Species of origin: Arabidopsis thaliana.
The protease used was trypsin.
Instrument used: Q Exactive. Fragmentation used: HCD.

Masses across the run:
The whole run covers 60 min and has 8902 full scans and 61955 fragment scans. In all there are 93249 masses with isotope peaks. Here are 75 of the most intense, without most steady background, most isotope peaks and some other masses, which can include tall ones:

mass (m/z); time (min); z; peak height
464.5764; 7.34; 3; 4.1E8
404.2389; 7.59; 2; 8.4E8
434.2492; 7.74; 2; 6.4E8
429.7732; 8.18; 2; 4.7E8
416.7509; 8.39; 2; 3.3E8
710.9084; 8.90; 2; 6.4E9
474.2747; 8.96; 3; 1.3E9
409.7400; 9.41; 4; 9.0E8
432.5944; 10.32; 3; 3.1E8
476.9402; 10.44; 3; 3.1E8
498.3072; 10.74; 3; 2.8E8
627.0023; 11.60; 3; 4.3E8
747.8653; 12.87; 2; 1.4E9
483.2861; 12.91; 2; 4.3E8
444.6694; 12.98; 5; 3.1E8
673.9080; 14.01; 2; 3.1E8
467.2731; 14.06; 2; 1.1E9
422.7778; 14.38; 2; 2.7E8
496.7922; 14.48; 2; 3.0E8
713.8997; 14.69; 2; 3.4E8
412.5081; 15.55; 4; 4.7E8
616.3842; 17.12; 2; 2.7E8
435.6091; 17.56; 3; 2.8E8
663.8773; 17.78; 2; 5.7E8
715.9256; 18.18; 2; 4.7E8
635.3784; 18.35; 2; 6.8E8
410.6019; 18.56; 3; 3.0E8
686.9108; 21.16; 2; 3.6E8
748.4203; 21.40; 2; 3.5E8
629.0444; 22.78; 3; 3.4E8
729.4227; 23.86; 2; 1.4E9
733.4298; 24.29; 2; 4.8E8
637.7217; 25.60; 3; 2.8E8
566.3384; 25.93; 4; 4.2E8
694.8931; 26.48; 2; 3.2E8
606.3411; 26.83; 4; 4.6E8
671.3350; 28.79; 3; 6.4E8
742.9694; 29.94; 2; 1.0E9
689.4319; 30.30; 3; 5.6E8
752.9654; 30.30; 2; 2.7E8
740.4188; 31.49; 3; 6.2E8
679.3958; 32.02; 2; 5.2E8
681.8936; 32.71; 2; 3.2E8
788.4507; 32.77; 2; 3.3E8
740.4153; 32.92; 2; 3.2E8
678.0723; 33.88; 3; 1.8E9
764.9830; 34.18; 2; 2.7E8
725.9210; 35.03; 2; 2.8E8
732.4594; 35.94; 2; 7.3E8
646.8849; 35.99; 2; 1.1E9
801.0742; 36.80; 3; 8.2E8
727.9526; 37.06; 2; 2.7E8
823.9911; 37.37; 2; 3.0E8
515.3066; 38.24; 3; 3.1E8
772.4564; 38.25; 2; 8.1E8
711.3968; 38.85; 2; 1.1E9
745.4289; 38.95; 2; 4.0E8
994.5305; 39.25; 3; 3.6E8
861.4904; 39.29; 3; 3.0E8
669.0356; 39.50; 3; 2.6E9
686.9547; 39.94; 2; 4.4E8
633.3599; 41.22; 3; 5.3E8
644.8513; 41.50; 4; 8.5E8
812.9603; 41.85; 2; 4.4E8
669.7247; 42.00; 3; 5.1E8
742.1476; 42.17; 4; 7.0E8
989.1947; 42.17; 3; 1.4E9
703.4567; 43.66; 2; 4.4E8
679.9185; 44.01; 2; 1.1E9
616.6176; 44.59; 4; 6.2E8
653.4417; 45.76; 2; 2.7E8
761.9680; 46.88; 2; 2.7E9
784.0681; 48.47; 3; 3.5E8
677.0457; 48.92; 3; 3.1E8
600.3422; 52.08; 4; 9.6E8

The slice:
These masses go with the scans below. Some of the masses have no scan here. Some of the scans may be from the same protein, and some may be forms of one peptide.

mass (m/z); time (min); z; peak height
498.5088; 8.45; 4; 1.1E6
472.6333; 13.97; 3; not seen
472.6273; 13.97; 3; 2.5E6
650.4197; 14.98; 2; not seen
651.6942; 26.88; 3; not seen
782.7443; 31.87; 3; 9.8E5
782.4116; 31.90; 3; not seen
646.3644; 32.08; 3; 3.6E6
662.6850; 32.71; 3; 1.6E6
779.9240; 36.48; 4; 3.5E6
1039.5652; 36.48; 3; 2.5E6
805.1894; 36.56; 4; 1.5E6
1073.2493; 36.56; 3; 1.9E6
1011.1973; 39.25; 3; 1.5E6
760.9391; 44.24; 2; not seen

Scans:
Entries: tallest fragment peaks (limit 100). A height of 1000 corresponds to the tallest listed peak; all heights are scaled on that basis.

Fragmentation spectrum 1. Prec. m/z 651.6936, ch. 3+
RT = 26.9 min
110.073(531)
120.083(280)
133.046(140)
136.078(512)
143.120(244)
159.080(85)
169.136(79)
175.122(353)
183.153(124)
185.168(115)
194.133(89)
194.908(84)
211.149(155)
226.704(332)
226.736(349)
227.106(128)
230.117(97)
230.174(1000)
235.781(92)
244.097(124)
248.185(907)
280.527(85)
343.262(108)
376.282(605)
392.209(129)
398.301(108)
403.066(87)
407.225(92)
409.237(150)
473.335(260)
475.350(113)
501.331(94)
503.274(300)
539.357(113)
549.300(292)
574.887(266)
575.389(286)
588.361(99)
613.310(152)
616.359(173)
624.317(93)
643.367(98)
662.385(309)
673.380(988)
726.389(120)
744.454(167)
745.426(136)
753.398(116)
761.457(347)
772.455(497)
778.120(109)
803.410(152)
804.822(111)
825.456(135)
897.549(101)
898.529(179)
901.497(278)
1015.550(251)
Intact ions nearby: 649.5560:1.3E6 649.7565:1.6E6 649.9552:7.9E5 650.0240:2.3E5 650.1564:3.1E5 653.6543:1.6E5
Best hit: [TMT6plex]-SADLGVENIVIGM[Oxidation]PHR
Est. probability: 99%
Not ruled out: -
Peak identities: 230.174 (whole tag), 673.380 (b_5), 110.073 (imm H), 772.455 (b_6), 175.122 (y_1), 761.457 (y_7-CH4SO), 662.385 (y_6-CH4SO), 503.274 (b_3), 549.300 (y_5-CH4SO), 901.497 (b_7), 1015.550 (b_8), 616.359 (b_4), 744.454 (a_6), 613.310 (y_5), 409.237 (y_3), 825.456 (y_7), 392.209 (y_3-NH3), 726.389 (y_6), 588.361 (a_4)

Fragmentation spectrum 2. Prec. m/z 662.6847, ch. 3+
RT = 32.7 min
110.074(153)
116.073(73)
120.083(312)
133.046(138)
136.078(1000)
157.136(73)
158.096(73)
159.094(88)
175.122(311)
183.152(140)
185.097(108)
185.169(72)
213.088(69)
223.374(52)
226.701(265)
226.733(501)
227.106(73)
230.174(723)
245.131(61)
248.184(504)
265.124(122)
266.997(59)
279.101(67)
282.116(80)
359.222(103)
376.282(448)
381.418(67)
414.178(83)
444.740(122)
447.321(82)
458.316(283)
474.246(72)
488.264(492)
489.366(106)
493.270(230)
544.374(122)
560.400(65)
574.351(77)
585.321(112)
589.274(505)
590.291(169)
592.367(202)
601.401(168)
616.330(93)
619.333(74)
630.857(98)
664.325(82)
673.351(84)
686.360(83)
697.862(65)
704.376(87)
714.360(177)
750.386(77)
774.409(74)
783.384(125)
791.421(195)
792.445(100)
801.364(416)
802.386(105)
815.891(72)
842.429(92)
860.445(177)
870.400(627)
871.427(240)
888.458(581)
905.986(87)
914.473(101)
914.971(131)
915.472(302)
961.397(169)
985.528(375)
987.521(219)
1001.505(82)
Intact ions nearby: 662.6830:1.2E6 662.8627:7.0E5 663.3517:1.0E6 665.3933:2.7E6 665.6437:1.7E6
Best hit: [TMT6plex]-EEPESSLPPSMDGLLR
Est. probability: 99%
Not ruled out: -
Peak identities: 230.174 (whole tag), 870.400 (b_6-H2O), 888.458 (y_8), 488.264 (b_2), 985.528 (y_9), 175.122 (y_1), 458.316 (y_4), 493.270 (y_9^2), 791.421 (y_7), 714.360 (b_4), 783.384 (b_5-H2O), 444.740 (y_8^2), 585.321 (b_3), 359.222 (b_1), 704.376 (y_6), 686.360 (a_4), 1001.505 (b_7), 774.409 (y_7-NH3), 158.096 (y_1-NH3)

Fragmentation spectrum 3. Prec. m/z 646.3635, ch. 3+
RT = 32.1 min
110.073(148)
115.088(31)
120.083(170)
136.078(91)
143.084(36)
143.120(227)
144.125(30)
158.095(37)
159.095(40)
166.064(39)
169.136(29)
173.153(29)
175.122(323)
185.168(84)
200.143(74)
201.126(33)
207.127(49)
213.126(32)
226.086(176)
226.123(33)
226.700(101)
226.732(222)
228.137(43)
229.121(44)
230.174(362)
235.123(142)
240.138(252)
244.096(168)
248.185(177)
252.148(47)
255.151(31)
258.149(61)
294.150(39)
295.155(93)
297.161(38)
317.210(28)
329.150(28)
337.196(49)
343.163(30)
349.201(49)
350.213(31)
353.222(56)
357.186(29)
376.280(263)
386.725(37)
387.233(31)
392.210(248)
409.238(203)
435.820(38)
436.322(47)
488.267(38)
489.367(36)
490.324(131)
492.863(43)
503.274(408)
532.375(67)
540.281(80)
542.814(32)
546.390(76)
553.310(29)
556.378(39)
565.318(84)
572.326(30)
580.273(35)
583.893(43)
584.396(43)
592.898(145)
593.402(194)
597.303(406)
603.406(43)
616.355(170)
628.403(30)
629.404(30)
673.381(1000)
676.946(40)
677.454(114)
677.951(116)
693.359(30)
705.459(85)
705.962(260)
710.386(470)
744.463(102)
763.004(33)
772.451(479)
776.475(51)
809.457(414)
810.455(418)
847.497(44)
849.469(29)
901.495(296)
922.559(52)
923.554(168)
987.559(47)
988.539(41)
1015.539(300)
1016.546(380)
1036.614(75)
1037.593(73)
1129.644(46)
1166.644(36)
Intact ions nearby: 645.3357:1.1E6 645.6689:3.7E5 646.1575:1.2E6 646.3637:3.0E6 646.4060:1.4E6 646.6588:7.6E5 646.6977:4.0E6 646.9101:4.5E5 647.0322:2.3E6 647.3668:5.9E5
Compared with scan 1, the neutral mass is about 15.99 Da lighter. Shared peaks include that scan's b_3, b_4, b_5, b_6, b_7, b_8, y_1 and y_3. Shifted by that mass: that scan's y_6 to 710.386, y_7 to 809.457.
Best hit: [TMT6plex]-SADLGVENIVIGMPHR
Est. probability: 99%
Not ruled out: -
Peak identities: 673.381 (b_5), 772.451 (b_6), 710.386 (y_6), 810.455 (y_7 isotope), 809.457 (y_7), 503.274 (b_3), 597.303 (y_5), 1016.546 (b_8 isotope), 230.174 (whole tag), 175.122 (y_1), 1015.539 (b_8), 901.495 (b_7), 392.210 (y_3-NH3), 409.238 (y_3), 226.086 (int. EN-H2O), 616.355 (b_4), 244.096 (int. EN), 110.073 (imm H), 235.123 (int. PH), 744.463 (a_6), 295.155 (y_2-NH3), 540.281 (y_4), 200.143 (int. NI-CO), 207.127 (int. PH-CO), 987.559 (a_8), 229.121 (int. DL), 228.137 (int. NI), 158.095 (y_1-NH3), 580.273 (y_5-NH3), 201.126 (int. DL-CO), 693.359 (y_6-NH3), 343.163 (int. VEN), 357.186 (int. ENI), 317.210 (b_1)

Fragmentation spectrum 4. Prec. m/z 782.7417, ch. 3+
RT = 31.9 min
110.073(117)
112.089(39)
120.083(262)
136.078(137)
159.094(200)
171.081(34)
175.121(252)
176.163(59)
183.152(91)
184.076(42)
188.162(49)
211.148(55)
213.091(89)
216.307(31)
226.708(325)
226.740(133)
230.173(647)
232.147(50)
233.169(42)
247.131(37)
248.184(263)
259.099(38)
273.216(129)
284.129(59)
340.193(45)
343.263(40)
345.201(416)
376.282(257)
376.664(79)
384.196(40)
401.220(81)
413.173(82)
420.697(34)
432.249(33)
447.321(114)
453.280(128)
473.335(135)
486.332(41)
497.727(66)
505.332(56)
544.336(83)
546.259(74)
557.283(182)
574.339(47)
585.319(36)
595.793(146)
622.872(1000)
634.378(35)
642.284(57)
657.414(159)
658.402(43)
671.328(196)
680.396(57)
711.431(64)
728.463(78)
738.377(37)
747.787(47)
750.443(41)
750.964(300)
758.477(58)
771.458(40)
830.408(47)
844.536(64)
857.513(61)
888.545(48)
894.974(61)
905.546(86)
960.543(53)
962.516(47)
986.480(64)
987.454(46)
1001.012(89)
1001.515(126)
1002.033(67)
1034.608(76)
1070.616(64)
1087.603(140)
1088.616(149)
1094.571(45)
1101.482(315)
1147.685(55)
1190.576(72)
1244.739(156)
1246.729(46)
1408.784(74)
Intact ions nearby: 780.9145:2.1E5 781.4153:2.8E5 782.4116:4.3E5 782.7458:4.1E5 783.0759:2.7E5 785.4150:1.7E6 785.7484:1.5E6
Best hit: [TMT6plex]-DPDNWEDPLEFK[TMT6plex]PER isolated at M+1
Est. probability: 99%
Not ruled out: -
Peak identities: 622.872 (y_8^2), 230.173 (whole tag), 345.201 (b_1), 1101.482 (b_7), 120.083 (imm F), 175.121 (y_1), 159.094 (imm W), 671.328 (b_4), 557.283 (b_3), 1244.739 (y_8), 453.280 (y_5^2), 1001.515 (y_14^2 isotope), 183.152 (int. PL-CO), 213.091 (int. PD), 1001.012 (y_14^2), 905.546 (y_5), 401.220 (y_3), 1034.608 (y_6), 1002.033 (y_14^2 2nd isotope), 894.974 (y_12^2), 758.477 (y_4), 680.396 (y_9^2), 211.148 (int. PL), 1147.685 (y_7), 574.339 (y_7^2), 340.193 (int. PLE), 384.196 (y_3-NH3), 112.089 (imm R-NH3), 634.378 (int. EFK[TMT6plex])

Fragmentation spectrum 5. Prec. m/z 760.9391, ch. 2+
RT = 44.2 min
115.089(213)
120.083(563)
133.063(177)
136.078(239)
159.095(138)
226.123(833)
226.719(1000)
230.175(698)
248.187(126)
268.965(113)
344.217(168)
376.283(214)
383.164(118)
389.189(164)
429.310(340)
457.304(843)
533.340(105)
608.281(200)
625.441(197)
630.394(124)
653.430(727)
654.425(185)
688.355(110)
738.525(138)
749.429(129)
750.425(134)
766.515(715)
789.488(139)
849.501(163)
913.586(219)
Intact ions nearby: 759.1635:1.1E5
Best hit: [TMT6plex]-GGIPVLFPQYSN
Est. probability: 90%
Not ruled out: -
Peak identities: 457.304 (b_3), 226.123 (int. PQ), 653.430 (b_5), 766.515 (b_6), 230.175 (whole tag), 120.083 (imm F), 429.310 (a_3), 136.078 (imm Y), 913.586 (b_7), 608.281 (y_5), 625.441 (a_5), 654.425 (b_5 isotope), 133.063 (y_1), 344.217 (b_2), 389.189 (int. PQY), 738.525 (a_6), 383.164 (y_3)

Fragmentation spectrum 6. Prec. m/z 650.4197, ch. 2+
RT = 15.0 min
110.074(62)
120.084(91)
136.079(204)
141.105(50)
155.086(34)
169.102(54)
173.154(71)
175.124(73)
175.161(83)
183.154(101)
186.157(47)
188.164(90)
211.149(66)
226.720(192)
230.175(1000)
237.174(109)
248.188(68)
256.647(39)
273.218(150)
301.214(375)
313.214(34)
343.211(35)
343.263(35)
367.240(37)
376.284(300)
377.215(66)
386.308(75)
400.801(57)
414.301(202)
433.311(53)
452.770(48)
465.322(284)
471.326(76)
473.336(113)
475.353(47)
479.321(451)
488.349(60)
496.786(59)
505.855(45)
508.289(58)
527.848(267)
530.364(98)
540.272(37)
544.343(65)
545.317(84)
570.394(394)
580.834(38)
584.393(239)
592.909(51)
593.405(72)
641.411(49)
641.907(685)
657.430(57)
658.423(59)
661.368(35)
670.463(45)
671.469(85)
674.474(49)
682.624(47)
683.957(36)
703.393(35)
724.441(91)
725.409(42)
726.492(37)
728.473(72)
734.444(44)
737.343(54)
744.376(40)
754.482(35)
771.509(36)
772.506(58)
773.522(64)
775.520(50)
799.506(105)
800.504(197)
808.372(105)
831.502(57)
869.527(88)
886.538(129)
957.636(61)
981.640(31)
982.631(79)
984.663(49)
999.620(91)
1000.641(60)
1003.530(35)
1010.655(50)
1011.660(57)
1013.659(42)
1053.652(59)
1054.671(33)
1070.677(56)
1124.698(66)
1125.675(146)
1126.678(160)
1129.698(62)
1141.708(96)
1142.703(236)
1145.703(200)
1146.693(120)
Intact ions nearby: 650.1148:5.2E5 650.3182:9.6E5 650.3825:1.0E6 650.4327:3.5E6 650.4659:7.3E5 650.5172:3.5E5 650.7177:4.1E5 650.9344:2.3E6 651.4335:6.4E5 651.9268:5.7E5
Best hit: [TMT6plex]-AIGK[TMT6plex]EPIN
Est. probability: 99%
Not ruled out: -
Peak identities: 230.175 (whole tag), 641.907 (prec-NH3^2), 479.321 (b_5^2), 301.214 (b_1), 527.848 (b_6^2), 584.393 (b_7^2), 414.301 (b_2), 273.218 (a_1), 886.538 (y_6), 999.620 (y_7), 471.326 (b_3), 386.308 (a_2), 544.343 (int. GK[TMT6plex]E), 957.636 (b_5), 657.430 (int. IGK[TMT6plex]E), 641.411 (prec-H2O^2)

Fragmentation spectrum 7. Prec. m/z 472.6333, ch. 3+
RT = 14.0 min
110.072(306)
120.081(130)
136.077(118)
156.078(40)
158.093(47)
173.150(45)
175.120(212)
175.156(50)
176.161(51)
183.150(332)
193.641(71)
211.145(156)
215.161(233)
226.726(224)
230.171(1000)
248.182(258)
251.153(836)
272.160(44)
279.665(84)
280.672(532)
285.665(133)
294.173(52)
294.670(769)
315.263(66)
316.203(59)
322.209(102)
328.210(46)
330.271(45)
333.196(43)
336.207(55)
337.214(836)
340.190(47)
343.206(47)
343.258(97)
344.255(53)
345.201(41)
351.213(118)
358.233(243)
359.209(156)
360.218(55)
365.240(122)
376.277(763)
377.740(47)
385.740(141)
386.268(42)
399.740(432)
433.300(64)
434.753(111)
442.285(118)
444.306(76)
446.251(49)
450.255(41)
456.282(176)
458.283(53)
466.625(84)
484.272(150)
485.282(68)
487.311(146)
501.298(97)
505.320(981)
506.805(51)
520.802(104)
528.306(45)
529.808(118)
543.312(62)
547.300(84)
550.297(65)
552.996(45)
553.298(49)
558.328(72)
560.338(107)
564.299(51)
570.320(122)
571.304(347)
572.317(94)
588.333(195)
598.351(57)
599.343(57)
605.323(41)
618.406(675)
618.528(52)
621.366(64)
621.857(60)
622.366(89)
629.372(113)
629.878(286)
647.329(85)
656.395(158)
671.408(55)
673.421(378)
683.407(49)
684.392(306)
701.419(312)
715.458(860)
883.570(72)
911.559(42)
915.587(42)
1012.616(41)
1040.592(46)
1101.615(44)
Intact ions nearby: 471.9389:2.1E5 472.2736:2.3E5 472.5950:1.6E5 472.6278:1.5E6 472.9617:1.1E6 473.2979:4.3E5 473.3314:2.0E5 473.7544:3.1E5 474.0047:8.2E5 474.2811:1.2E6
Best hit: [TMT6plex]-SPSLSPLEK[TMT6plex]
Est. probability: 90%
Not ruled out: [TMT6plex]-SPSSLPLEK[TMT6plex] 5%
Peak identities under the best match: 230.171 (whole tag), 505.320 (y_2), 715.458 (y_4), 376.277 (y_1), 618.406 (y_3), 673.421 (a_5), 701.419 (b_5), 358.233 (y_4^2), 487.311 (y_2-H2O), 501.298 (b_3), 466.625 (prec-H2O^3), 458.283 (y_6^2), 683.407 (b_5-H2O), 340.190 (int. PLE), 1040.592 (b_8), 386.268 (a_2), 911.559 (b_7), 915.587 (y_6)

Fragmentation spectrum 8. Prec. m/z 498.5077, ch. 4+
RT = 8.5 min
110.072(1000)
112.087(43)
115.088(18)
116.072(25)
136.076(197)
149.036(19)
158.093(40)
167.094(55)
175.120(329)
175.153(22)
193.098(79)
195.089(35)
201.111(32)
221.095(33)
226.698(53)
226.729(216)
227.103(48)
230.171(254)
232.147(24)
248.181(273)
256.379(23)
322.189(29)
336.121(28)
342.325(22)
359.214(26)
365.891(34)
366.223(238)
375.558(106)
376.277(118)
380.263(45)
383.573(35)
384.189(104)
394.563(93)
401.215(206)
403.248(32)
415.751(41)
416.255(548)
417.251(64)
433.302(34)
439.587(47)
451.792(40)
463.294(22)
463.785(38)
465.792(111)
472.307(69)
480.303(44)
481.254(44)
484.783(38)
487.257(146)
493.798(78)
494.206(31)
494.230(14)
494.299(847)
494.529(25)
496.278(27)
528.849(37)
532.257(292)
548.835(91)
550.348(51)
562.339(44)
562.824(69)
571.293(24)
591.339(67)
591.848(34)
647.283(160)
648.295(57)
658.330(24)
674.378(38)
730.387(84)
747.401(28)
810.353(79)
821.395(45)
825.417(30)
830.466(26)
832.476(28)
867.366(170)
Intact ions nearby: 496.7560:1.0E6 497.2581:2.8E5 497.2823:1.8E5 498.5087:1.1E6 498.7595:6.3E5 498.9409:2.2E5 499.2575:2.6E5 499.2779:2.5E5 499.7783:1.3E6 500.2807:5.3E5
Best hit: [TMT6plex]-EK[TMT6plex]DVGHGYDMPER
Est. probability: 90%
Not ruled out: -
Peak identities: 110.072 (imm H), 494.299 (b_5^2), 416.255 (b_3^2), 175.120 (y_1), 532.257 (y_4), 230.171 (whole tag), 401.215 (y_3), 136.076 (imm Y), 867.366 (y_7), 647.283 (y_5), 487.257 (b_9^3), 465.792 (b_4^2), 375.558 (b_6^3), 384.189 (y_3-NH3), 394.563 (b_7^3), 730.387 (b_9^2), 193.098 (int. GY-CO), 810.353 (y_6), 562.824 (b_6^2), 591.339 (b_7^2), 648.295 (y_5 isotope), 167.094 (int. GH-CO), 227.103 (int. PE), 112.087 (imm R-NH3), 158.093 (y_1-NH3), 195.089 (int. GH), 591.848 (b_7^2 isotope), 221.095 (int. GY), 201.111 (y_3^2), 494.206 (y_8-NH3^2), 336.121 (int. GYD), 359.214 (b_1)

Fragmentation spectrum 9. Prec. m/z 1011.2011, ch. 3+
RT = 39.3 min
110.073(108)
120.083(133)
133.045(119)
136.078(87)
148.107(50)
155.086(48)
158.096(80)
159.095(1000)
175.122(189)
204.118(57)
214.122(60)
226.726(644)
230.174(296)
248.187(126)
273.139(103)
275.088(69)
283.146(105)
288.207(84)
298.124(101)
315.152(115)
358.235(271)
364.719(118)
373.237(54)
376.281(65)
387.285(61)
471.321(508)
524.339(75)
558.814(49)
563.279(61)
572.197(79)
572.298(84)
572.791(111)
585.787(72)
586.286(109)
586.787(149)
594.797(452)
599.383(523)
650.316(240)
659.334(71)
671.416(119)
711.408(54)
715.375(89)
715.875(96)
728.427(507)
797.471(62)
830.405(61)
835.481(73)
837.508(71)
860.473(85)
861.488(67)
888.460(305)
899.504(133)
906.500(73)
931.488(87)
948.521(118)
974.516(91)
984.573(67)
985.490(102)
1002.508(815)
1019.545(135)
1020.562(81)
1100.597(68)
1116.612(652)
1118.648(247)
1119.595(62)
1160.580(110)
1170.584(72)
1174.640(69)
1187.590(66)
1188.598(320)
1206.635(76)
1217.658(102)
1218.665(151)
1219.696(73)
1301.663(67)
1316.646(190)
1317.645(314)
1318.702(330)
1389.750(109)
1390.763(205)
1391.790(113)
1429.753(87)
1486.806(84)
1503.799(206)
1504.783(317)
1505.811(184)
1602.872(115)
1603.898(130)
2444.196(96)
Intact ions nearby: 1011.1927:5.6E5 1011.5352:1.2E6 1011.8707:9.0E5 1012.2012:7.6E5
Best hit: [TMT6plex]-QIQEC[Carbamidomethyl]NWQIVNATTPANYFHVLR
Est. probability: 99%
Not ruled out: -
Peak identities: 159.095 (imm W), 1002.508 (b_6), 1116.612 (y_9), 599.383 (b_3), 471.321 (b_2), 728.427 (b_4), 1318.702 (y_11), 1188.598 (b_7), 1504.783 (y_13 isotope), 888.460 (b_5), 230.174 (whole tag), 358.235 (b_1), 1503.799 (y_13), 1316.646 (b_8), 175.122 (y_1), 1218.665 (y_10 isotope), 120.083 (imm F), 1603.898 (y_14 isotope), 133.045 (imm C(cam)), 671.416 (y_5), 948.521 (y_7), 1602.872 (y_14), 315.152 (int. WQ), 1160.580 (a_7), 1389.750 (y_12), 110.073 (imm H), 283.146 (int. PAN), 1217.658 (y_10), 985.490 (b_6-NH3), 974.516 (a_6), 931.488 (y_7-NH3), 1429.753 (b_9), 136.078 (imm Y), 860.473 (a_5), 288.207 (y_2), 158.096 (y_1-NH3), 524.339 (y_4), 1170.584 (b_7-H2O), 275.088 (int. C[Carbamidomethyl]N), 861.488 (a_5 isotope), 214.122 (int. VN), 711.408 (b_4-NH3), 558.814 (y_9^2)

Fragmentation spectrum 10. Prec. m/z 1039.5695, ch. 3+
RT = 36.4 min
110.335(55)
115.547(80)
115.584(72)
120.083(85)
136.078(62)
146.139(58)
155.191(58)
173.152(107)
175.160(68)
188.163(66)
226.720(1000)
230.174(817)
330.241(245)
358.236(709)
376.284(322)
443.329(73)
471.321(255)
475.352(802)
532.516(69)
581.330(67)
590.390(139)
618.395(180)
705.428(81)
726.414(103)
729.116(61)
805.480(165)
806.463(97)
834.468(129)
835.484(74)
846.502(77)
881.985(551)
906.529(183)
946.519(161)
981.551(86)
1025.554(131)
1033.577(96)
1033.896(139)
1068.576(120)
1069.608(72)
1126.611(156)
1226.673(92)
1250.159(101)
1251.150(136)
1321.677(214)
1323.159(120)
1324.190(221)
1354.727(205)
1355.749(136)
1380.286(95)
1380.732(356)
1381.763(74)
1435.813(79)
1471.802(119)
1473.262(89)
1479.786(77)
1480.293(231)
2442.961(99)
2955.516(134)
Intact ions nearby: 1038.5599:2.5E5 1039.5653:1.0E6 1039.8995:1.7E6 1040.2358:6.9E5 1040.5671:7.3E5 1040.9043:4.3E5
Best hit: [TMT6plex]-QIFSEFSGGIRPVDEVGYTGTGDVK[TMT6plex]
Est. probability: 99%
Not ruled out: -
Peak identities: 230.174 (whole tag), 475.352 (y_2), 358.236 (b_1), 881.985 (b_14^2), 376.284 (y_1), 471.321 (b_2), 330.241 (a_1), 1321.677 (b_23^2), 1354.727 (y_11), 906.529 (y_7), 618.395 (b_3), 805.480 (y_6), 946.519 (b_15^2), 1126.611 (y_9), 1033.896 (prec-NH3^3), 590.390 (y_3), 1355.749 (y_11 isotope), 834.468 (b_5), 1068.576 (b_7), 726.414 (b_11^2), 1250.159 (y_22^2), 1033.577 (prec-H2O^3), 1226.673 (b_21-H2O^2), 981.551 (b_6), 120.083 (imm F), 705.428 (b_4), 835.484 (b_5 isotope), 443.329 (a_2), 1069.608 (y_8), 136.078 (imm Y)

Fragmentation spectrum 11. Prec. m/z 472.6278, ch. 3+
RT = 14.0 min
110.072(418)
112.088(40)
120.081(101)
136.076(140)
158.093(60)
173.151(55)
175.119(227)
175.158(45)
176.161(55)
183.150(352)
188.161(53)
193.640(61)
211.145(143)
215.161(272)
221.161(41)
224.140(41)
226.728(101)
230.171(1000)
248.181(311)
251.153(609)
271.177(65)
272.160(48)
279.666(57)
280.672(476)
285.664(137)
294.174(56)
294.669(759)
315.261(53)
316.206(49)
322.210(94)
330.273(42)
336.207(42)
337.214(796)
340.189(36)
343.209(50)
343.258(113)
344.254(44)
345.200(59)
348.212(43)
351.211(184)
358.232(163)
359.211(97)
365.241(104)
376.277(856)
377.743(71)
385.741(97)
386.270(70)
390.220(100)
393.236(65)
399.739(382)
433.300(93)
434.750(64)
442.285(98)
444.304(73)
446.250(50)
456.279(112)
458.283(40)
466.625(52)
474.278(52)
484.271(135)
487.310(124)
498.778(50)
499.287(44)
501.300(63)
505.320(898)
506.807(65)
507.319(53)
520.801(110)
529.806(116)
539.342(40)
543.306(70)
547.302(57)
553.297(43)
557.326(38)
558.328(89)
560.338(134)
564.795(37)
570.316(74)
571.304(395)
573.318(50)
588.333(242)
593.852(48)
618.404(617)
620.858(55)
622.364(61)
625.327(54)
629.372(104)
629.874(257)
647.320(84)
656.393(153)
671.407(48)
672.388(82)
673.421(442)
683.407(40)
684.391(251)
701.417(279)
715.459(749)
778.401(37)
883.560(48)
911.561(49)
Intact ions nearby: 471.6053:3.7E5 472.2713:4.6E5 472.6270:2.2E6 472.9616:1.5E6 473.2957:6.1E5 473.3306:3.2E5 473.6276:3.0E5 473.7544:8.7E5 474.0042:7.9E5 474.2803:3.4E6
The same precursor as scan 7 and at about the same time. Shared peaks include that scan's y_1, y_2, y_3, y_4 and y_4^2.
Best hit: [TMT6plex]-SPSLSPLEK[TMT6plex]
Est. probability: 95%
Not ruled out: -
Peak identities: 230.171 (whole tag), 505.320 (y_2), 376.277 (y_1), 715.459 (y_4), 618.404 (y_3), 358.232 (y_4^2), 487.310 (y_2-H2O), 393.236 (y_5-NH3^2), 466.625 (prec-H2O^3), 340.189 (int. PLE)

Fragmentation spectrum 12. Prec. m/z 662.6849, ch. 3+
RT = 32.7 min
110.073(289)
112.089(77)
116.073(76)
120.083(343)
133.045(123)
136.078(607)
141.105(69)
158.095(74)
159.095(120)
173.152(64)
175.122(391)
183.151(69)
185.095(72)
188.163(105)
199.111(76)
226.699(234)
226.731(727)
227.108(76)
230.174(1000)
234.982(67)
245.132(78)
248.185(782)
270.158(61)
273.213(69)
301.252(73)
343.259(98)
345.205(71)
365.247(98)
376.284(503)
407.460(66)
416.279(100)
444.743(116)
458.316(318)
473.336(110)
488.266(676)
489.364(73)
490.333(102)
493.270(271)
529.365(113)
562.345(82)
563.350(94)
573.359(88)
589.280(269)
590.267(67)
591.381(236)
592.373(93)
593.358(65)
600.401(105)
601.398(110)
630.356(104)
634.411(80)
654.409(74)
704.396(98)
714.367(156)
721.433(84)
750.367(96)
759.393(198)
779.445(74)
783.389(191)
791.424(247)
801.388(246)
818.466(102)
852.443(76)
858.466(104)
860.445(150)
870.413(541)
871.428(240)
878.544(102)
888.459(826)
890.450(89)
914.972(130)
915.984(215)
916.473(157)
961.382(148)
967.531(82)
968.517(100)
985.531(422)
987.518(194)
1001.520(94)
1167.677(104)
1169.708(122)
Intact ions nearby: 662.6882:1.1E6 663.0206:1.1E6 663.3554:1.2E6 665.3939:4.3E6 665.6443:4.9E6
Same precursor as scan 2 and at about the same time. Shared peaks include scan 2's b_4, b_7, y_1, y_4, y_7, y_8^2, y_9 and y_9^2.
Best hit: [TMT6plex]-EEPESSLPPSMDGLLR
Est. probability: 99%
Not ruled out: -
Peak identities: 230.174 (whole tag), 488.266 (b_2), 870.413 (b_6-H2O), 985.531 (y_9), 175.122 (y_1), 458.316 (y_4), 493.270 (y_9^2), 791.424 (y_7), 871.428 (b_6-H2O isotope), 783.389 (b_5-H2O), 714.367 (b_4), 444.743 (y_8^2), 968.517 (y_9-NH3), 704.396 (y_6), 1001.520 (b_7), 967.531 (y_9-H2O), 112.089 (imm R-NH3), 158.095 (y_1-NH3)

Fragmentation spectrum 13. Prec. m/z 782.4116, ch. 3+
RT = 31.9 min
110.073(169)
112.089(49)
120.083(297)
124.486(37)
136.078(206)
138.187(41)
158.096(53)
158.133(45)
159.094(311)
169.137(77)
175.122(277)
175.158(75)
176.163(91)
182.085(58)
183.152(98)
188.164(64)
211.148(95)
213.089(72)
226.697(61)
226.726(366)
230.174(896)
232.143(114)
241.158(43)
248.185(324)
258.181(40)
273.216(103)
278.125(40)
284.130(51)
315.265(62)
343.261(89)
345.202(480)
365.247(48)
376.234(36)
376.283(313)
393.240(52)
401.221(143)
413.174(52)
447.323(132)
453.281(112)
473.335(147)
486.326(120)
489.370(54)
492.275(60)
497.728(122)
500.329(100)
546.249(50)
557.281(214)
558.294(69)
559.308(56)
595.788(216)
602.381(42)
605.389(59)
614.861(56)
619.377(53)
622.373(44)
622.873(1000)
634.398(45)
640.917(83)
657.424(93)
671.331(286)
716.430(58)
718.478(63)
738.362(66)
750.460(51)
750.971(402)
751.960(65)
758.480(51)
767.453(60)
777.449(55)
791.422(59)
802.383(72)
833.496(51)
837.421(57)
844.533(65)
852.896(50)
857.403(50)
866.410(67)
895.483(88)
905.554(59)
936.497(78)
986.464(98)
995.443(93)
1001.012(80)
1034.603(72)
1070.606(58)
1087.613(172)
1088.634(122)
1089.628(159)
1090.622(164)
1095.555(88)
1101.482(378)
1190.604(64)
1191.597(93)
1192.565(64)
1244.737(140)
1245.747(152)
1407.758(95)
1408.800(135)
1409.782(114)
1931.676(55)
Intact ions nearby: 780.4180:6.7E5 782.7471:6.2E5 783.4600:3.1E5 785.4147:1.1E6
Best hit: [TMT6plex]-DPDNWEDPLEFK[TMT6plex]PER
Est. probability: 99%
Not ruled out: -
Peak identities: 622.873 (y_8^2), 230.174 (whole tag), 345.202 (b_1), 1101.482 (b_7), 159.094 (imm W), 120.083 (imm F), 671.331 (b_4), 175.122 (y_1), 557.281 (b_3), 1245.747 (y_8 isotope), 401.221 (y_3), 1244.737 (y_8), 453.281 (y_5^2), 986.464 (b_6), 1001.012 (y_14^2), 1034.603 (y_6), 558.294 (b_3 isotope), 844.533 (int. PLEFK[TMT6plex]), 905.554 (y_5), 158.096 (y_1-NH3), 758.480 (y_4), 857.403 (b_5), 112.089 (imm R-NH3)

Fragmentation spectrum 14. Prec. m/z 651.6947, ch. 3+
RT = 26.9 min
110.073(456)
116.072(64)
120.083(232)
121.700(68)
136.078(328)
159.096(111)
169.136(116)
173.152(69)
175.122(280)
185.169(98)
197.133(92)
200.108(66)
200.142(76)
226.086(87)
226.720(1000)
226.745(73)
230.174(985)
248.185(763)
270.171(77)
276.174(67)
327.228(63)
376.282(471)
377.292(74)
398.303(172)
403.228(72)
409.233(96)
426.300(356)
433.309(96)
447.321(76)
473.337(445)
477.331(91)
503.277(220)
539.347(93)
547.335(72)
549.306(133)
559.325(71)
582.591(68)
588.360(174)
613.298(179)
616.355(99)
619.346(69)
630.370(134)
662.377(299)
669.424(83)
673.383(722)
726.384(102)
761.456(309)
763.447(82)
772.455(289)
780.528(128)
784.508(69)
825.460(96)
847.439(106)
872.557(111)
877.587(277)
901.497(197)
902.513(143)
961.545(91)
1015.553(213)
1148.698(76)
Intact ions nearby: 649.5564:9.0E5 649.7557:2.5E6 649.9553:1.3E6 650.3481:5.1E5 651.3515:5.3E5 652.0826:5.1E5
Same precursor as scan 1 and at about the same time. Shared peaks include that scan's b_6, b_7, b_8, y_1, y_3, y_5, y_6 and y_7.
Best hit: [TMT6plex]-SADLGVENIVIGM[Oxidation]PHR
Est. probability: 99%
Not ruled out: -
Peak identities: 230.174 (whole tag), 673.383 (b_5), 110.073 (imm H), 761.456 (y_7-CH4SO), 662.377 (y_6-CH4SO), 772.455 (b_6), 175.122 (y_1), 503.277 (b_3), 1015.553 (b_8), 901.497 (b_7), 613.298 (y_5), 588.360 (a_4), 902.513 (b_7 isotope), 630.370 (prec-CH4SO^3), 549.306 (y_5-CH4SO), 726.384 (y_6), 616.355 (b_4), 825.460 (y_7), 409.233 (y_3)

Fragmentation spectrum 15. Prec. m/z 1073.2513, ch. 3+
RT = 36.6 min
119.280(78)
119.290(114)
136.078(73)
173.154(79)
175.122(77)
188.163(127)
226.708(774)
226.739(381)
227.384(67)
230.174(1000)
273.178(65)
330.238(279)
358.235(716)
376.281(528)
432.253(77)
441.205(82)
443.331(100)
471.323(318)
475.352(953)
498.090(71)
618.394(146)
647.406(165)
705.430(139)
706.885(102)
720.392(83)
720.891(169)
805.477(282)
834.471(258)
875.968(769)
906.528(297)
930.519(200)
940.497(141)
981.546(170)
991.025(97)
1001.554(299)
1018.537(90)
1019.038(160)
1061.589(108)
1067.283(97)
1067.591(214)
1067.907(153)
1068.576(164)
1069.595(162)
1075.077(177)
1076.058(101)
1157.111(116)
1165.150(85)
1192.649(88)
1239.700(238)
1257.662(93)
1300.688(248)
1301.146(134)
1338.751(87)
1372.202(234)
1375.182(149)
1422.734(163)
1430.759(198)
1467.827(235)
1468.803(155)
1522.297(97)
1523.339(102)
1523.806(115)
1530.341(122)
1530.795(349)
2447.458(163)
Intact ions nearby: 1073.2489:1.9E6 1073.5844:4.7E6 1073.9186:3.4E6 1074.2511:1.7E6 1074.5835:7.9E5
Best hit: [TMT6plex]-QIFSEFSGGTRPVDEVGLYTGTGDVK[TMT6plex]
Est. probability: 99%
Not ruled out: -
Peak identities: 230.174 (whole tag), 475.352 (y_2), 875.968 (b_14^2), 358.235 (b_1), 376.281 (y_1), 471.323 (b_2), 906.528 (y_7), 805.477 (y_6), 330.238 (a_1), 834.471 (b_5), 1300.688 (y_23^2), 1239.700 (y_10), 1467.827 (y_12), 1372.202 (b_24^2), 1430.759 (y_25^2), 1075.077 (b_18^2), 981.546 (b_6), 647.406 (y_4), 1068.576 (b_7), 1422.734 (b_11-NH3), 1069.595 (y_8), 1019.038 (b_17^2 isotope), 618.394 (b_3), 940.497 (b_15^2), 705.430 (b_4), 443.331 (a_2), 1018.537 (b_17^2), 1192.649 (y_21^2), 720.392 (b_11^2), 441.205 (int. PVDE), 136.078 (imm Y)

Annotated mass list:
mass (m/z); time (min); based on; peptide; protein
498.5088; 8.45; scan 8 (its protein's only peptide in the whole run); [TMT6plex]-EK[TMT6plex]DVGHGYDMPER; hypothetical protein (A0A654GBI9) (rests on one peptide)
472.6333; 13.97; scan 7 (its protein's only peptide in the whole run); [TMT6plex]-SPSLSPLEK[TMT6plex]; hypothetical protein (A0A7G2FES5) (rests on one peptide)
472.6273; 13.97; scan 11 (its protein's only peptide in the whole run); [TMT6plex]-SPSLSPLEK[TMT6plex]; hypothetical protein (A0A7G2FES5) (rests on one peptide)
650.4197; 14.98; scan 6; [TMT6plex]-AIGK[TMT6plex]EPIN; 2-oxoglutarate dehydrogenase, mitochondrial (F4IWV2)
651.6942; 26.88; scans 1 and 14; [TMT6plex]-SADLGVENIVIGM[Oxidation]PHR; a variant or close relative of 2-oxoglutarate dehydrogenase, mitochondrial (F4IWV2)
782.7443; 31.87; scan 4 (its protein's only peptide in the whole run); [TMT6plex]-DPDNWEDPLEFK[TMT6plex]PER isolated at M+1; CYP705A8 (A0A178W1J9) (rests on one peptide)
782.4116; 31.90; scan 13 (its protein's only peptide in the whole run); [TMT6plex]-DPDNWEDPLEFK[TMT6plex]PER; CYP705A8 (A0A178W1J9) (rests on one peptide)
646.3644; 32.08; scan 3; [TMT6plex]-SADLGVENIVIGMPHR; a variant or close relative of 2-oxoglutarate dehydrogenase, mitochondrial (F4IWV2)
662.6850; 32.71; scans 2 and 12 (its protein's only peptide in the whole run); [TMT6plex]-EEPESSLPPSMDGLLR; FLK (rests on one peptide)
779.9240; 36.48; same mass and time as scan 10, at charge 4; [TMT6plex]-QIFSEFSGGIRPVDEVGYTGTGDVK[TMT6plex]; 2-oxoglutarate dehydrogenase, mitochondrial (F4IWV2)
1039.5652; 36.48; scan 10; [TMT6plex]-QIFSEFSGGIRPVDEVGYTGTGDVK[TMT6plex]; 2-oxoglutarate dehydrogenase, mitochondrial (F4IWV2)
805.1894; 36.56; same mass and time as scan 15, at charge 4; [TMT6plex]-QIFSEFSGGTRPVDEVGLYTGTGDVK[TMT6plex]; a variant or close relative of 2-oxoglutarate dehydrogenase, mitochondrial (F4IWV2)
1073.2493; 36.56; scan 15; [TMT6plex]-QIFSEFSGGTRPVDEVGLYTGTGDVK[TMT6plex]; a variant or close relative of 2-oxoglutarate dehydrogenase, mitochondrial (F4IWV2)
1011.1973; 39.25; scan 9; [TMT6plex]-QIQEC[Carbamidomethyl]NWQIVNATTPANYFHVLR; 2-oxoglutarate dehydrogenase, mitochondrial (F4IWV2)
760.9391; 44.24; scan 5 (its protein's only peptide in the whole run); [TMT6plex]-GGIPVLFPQYSN; glucose-6-phosphate 1-epimerase (Q9SVZ5) (rests on one peptide)

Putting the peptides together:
- Scans 1, 3, 6, 9, 10, 14 and 15: 5 peptides of 2-oxoglutarate dehydrogenase, mitochondrial (At3g55410, F4IWV2) or of its close relatives.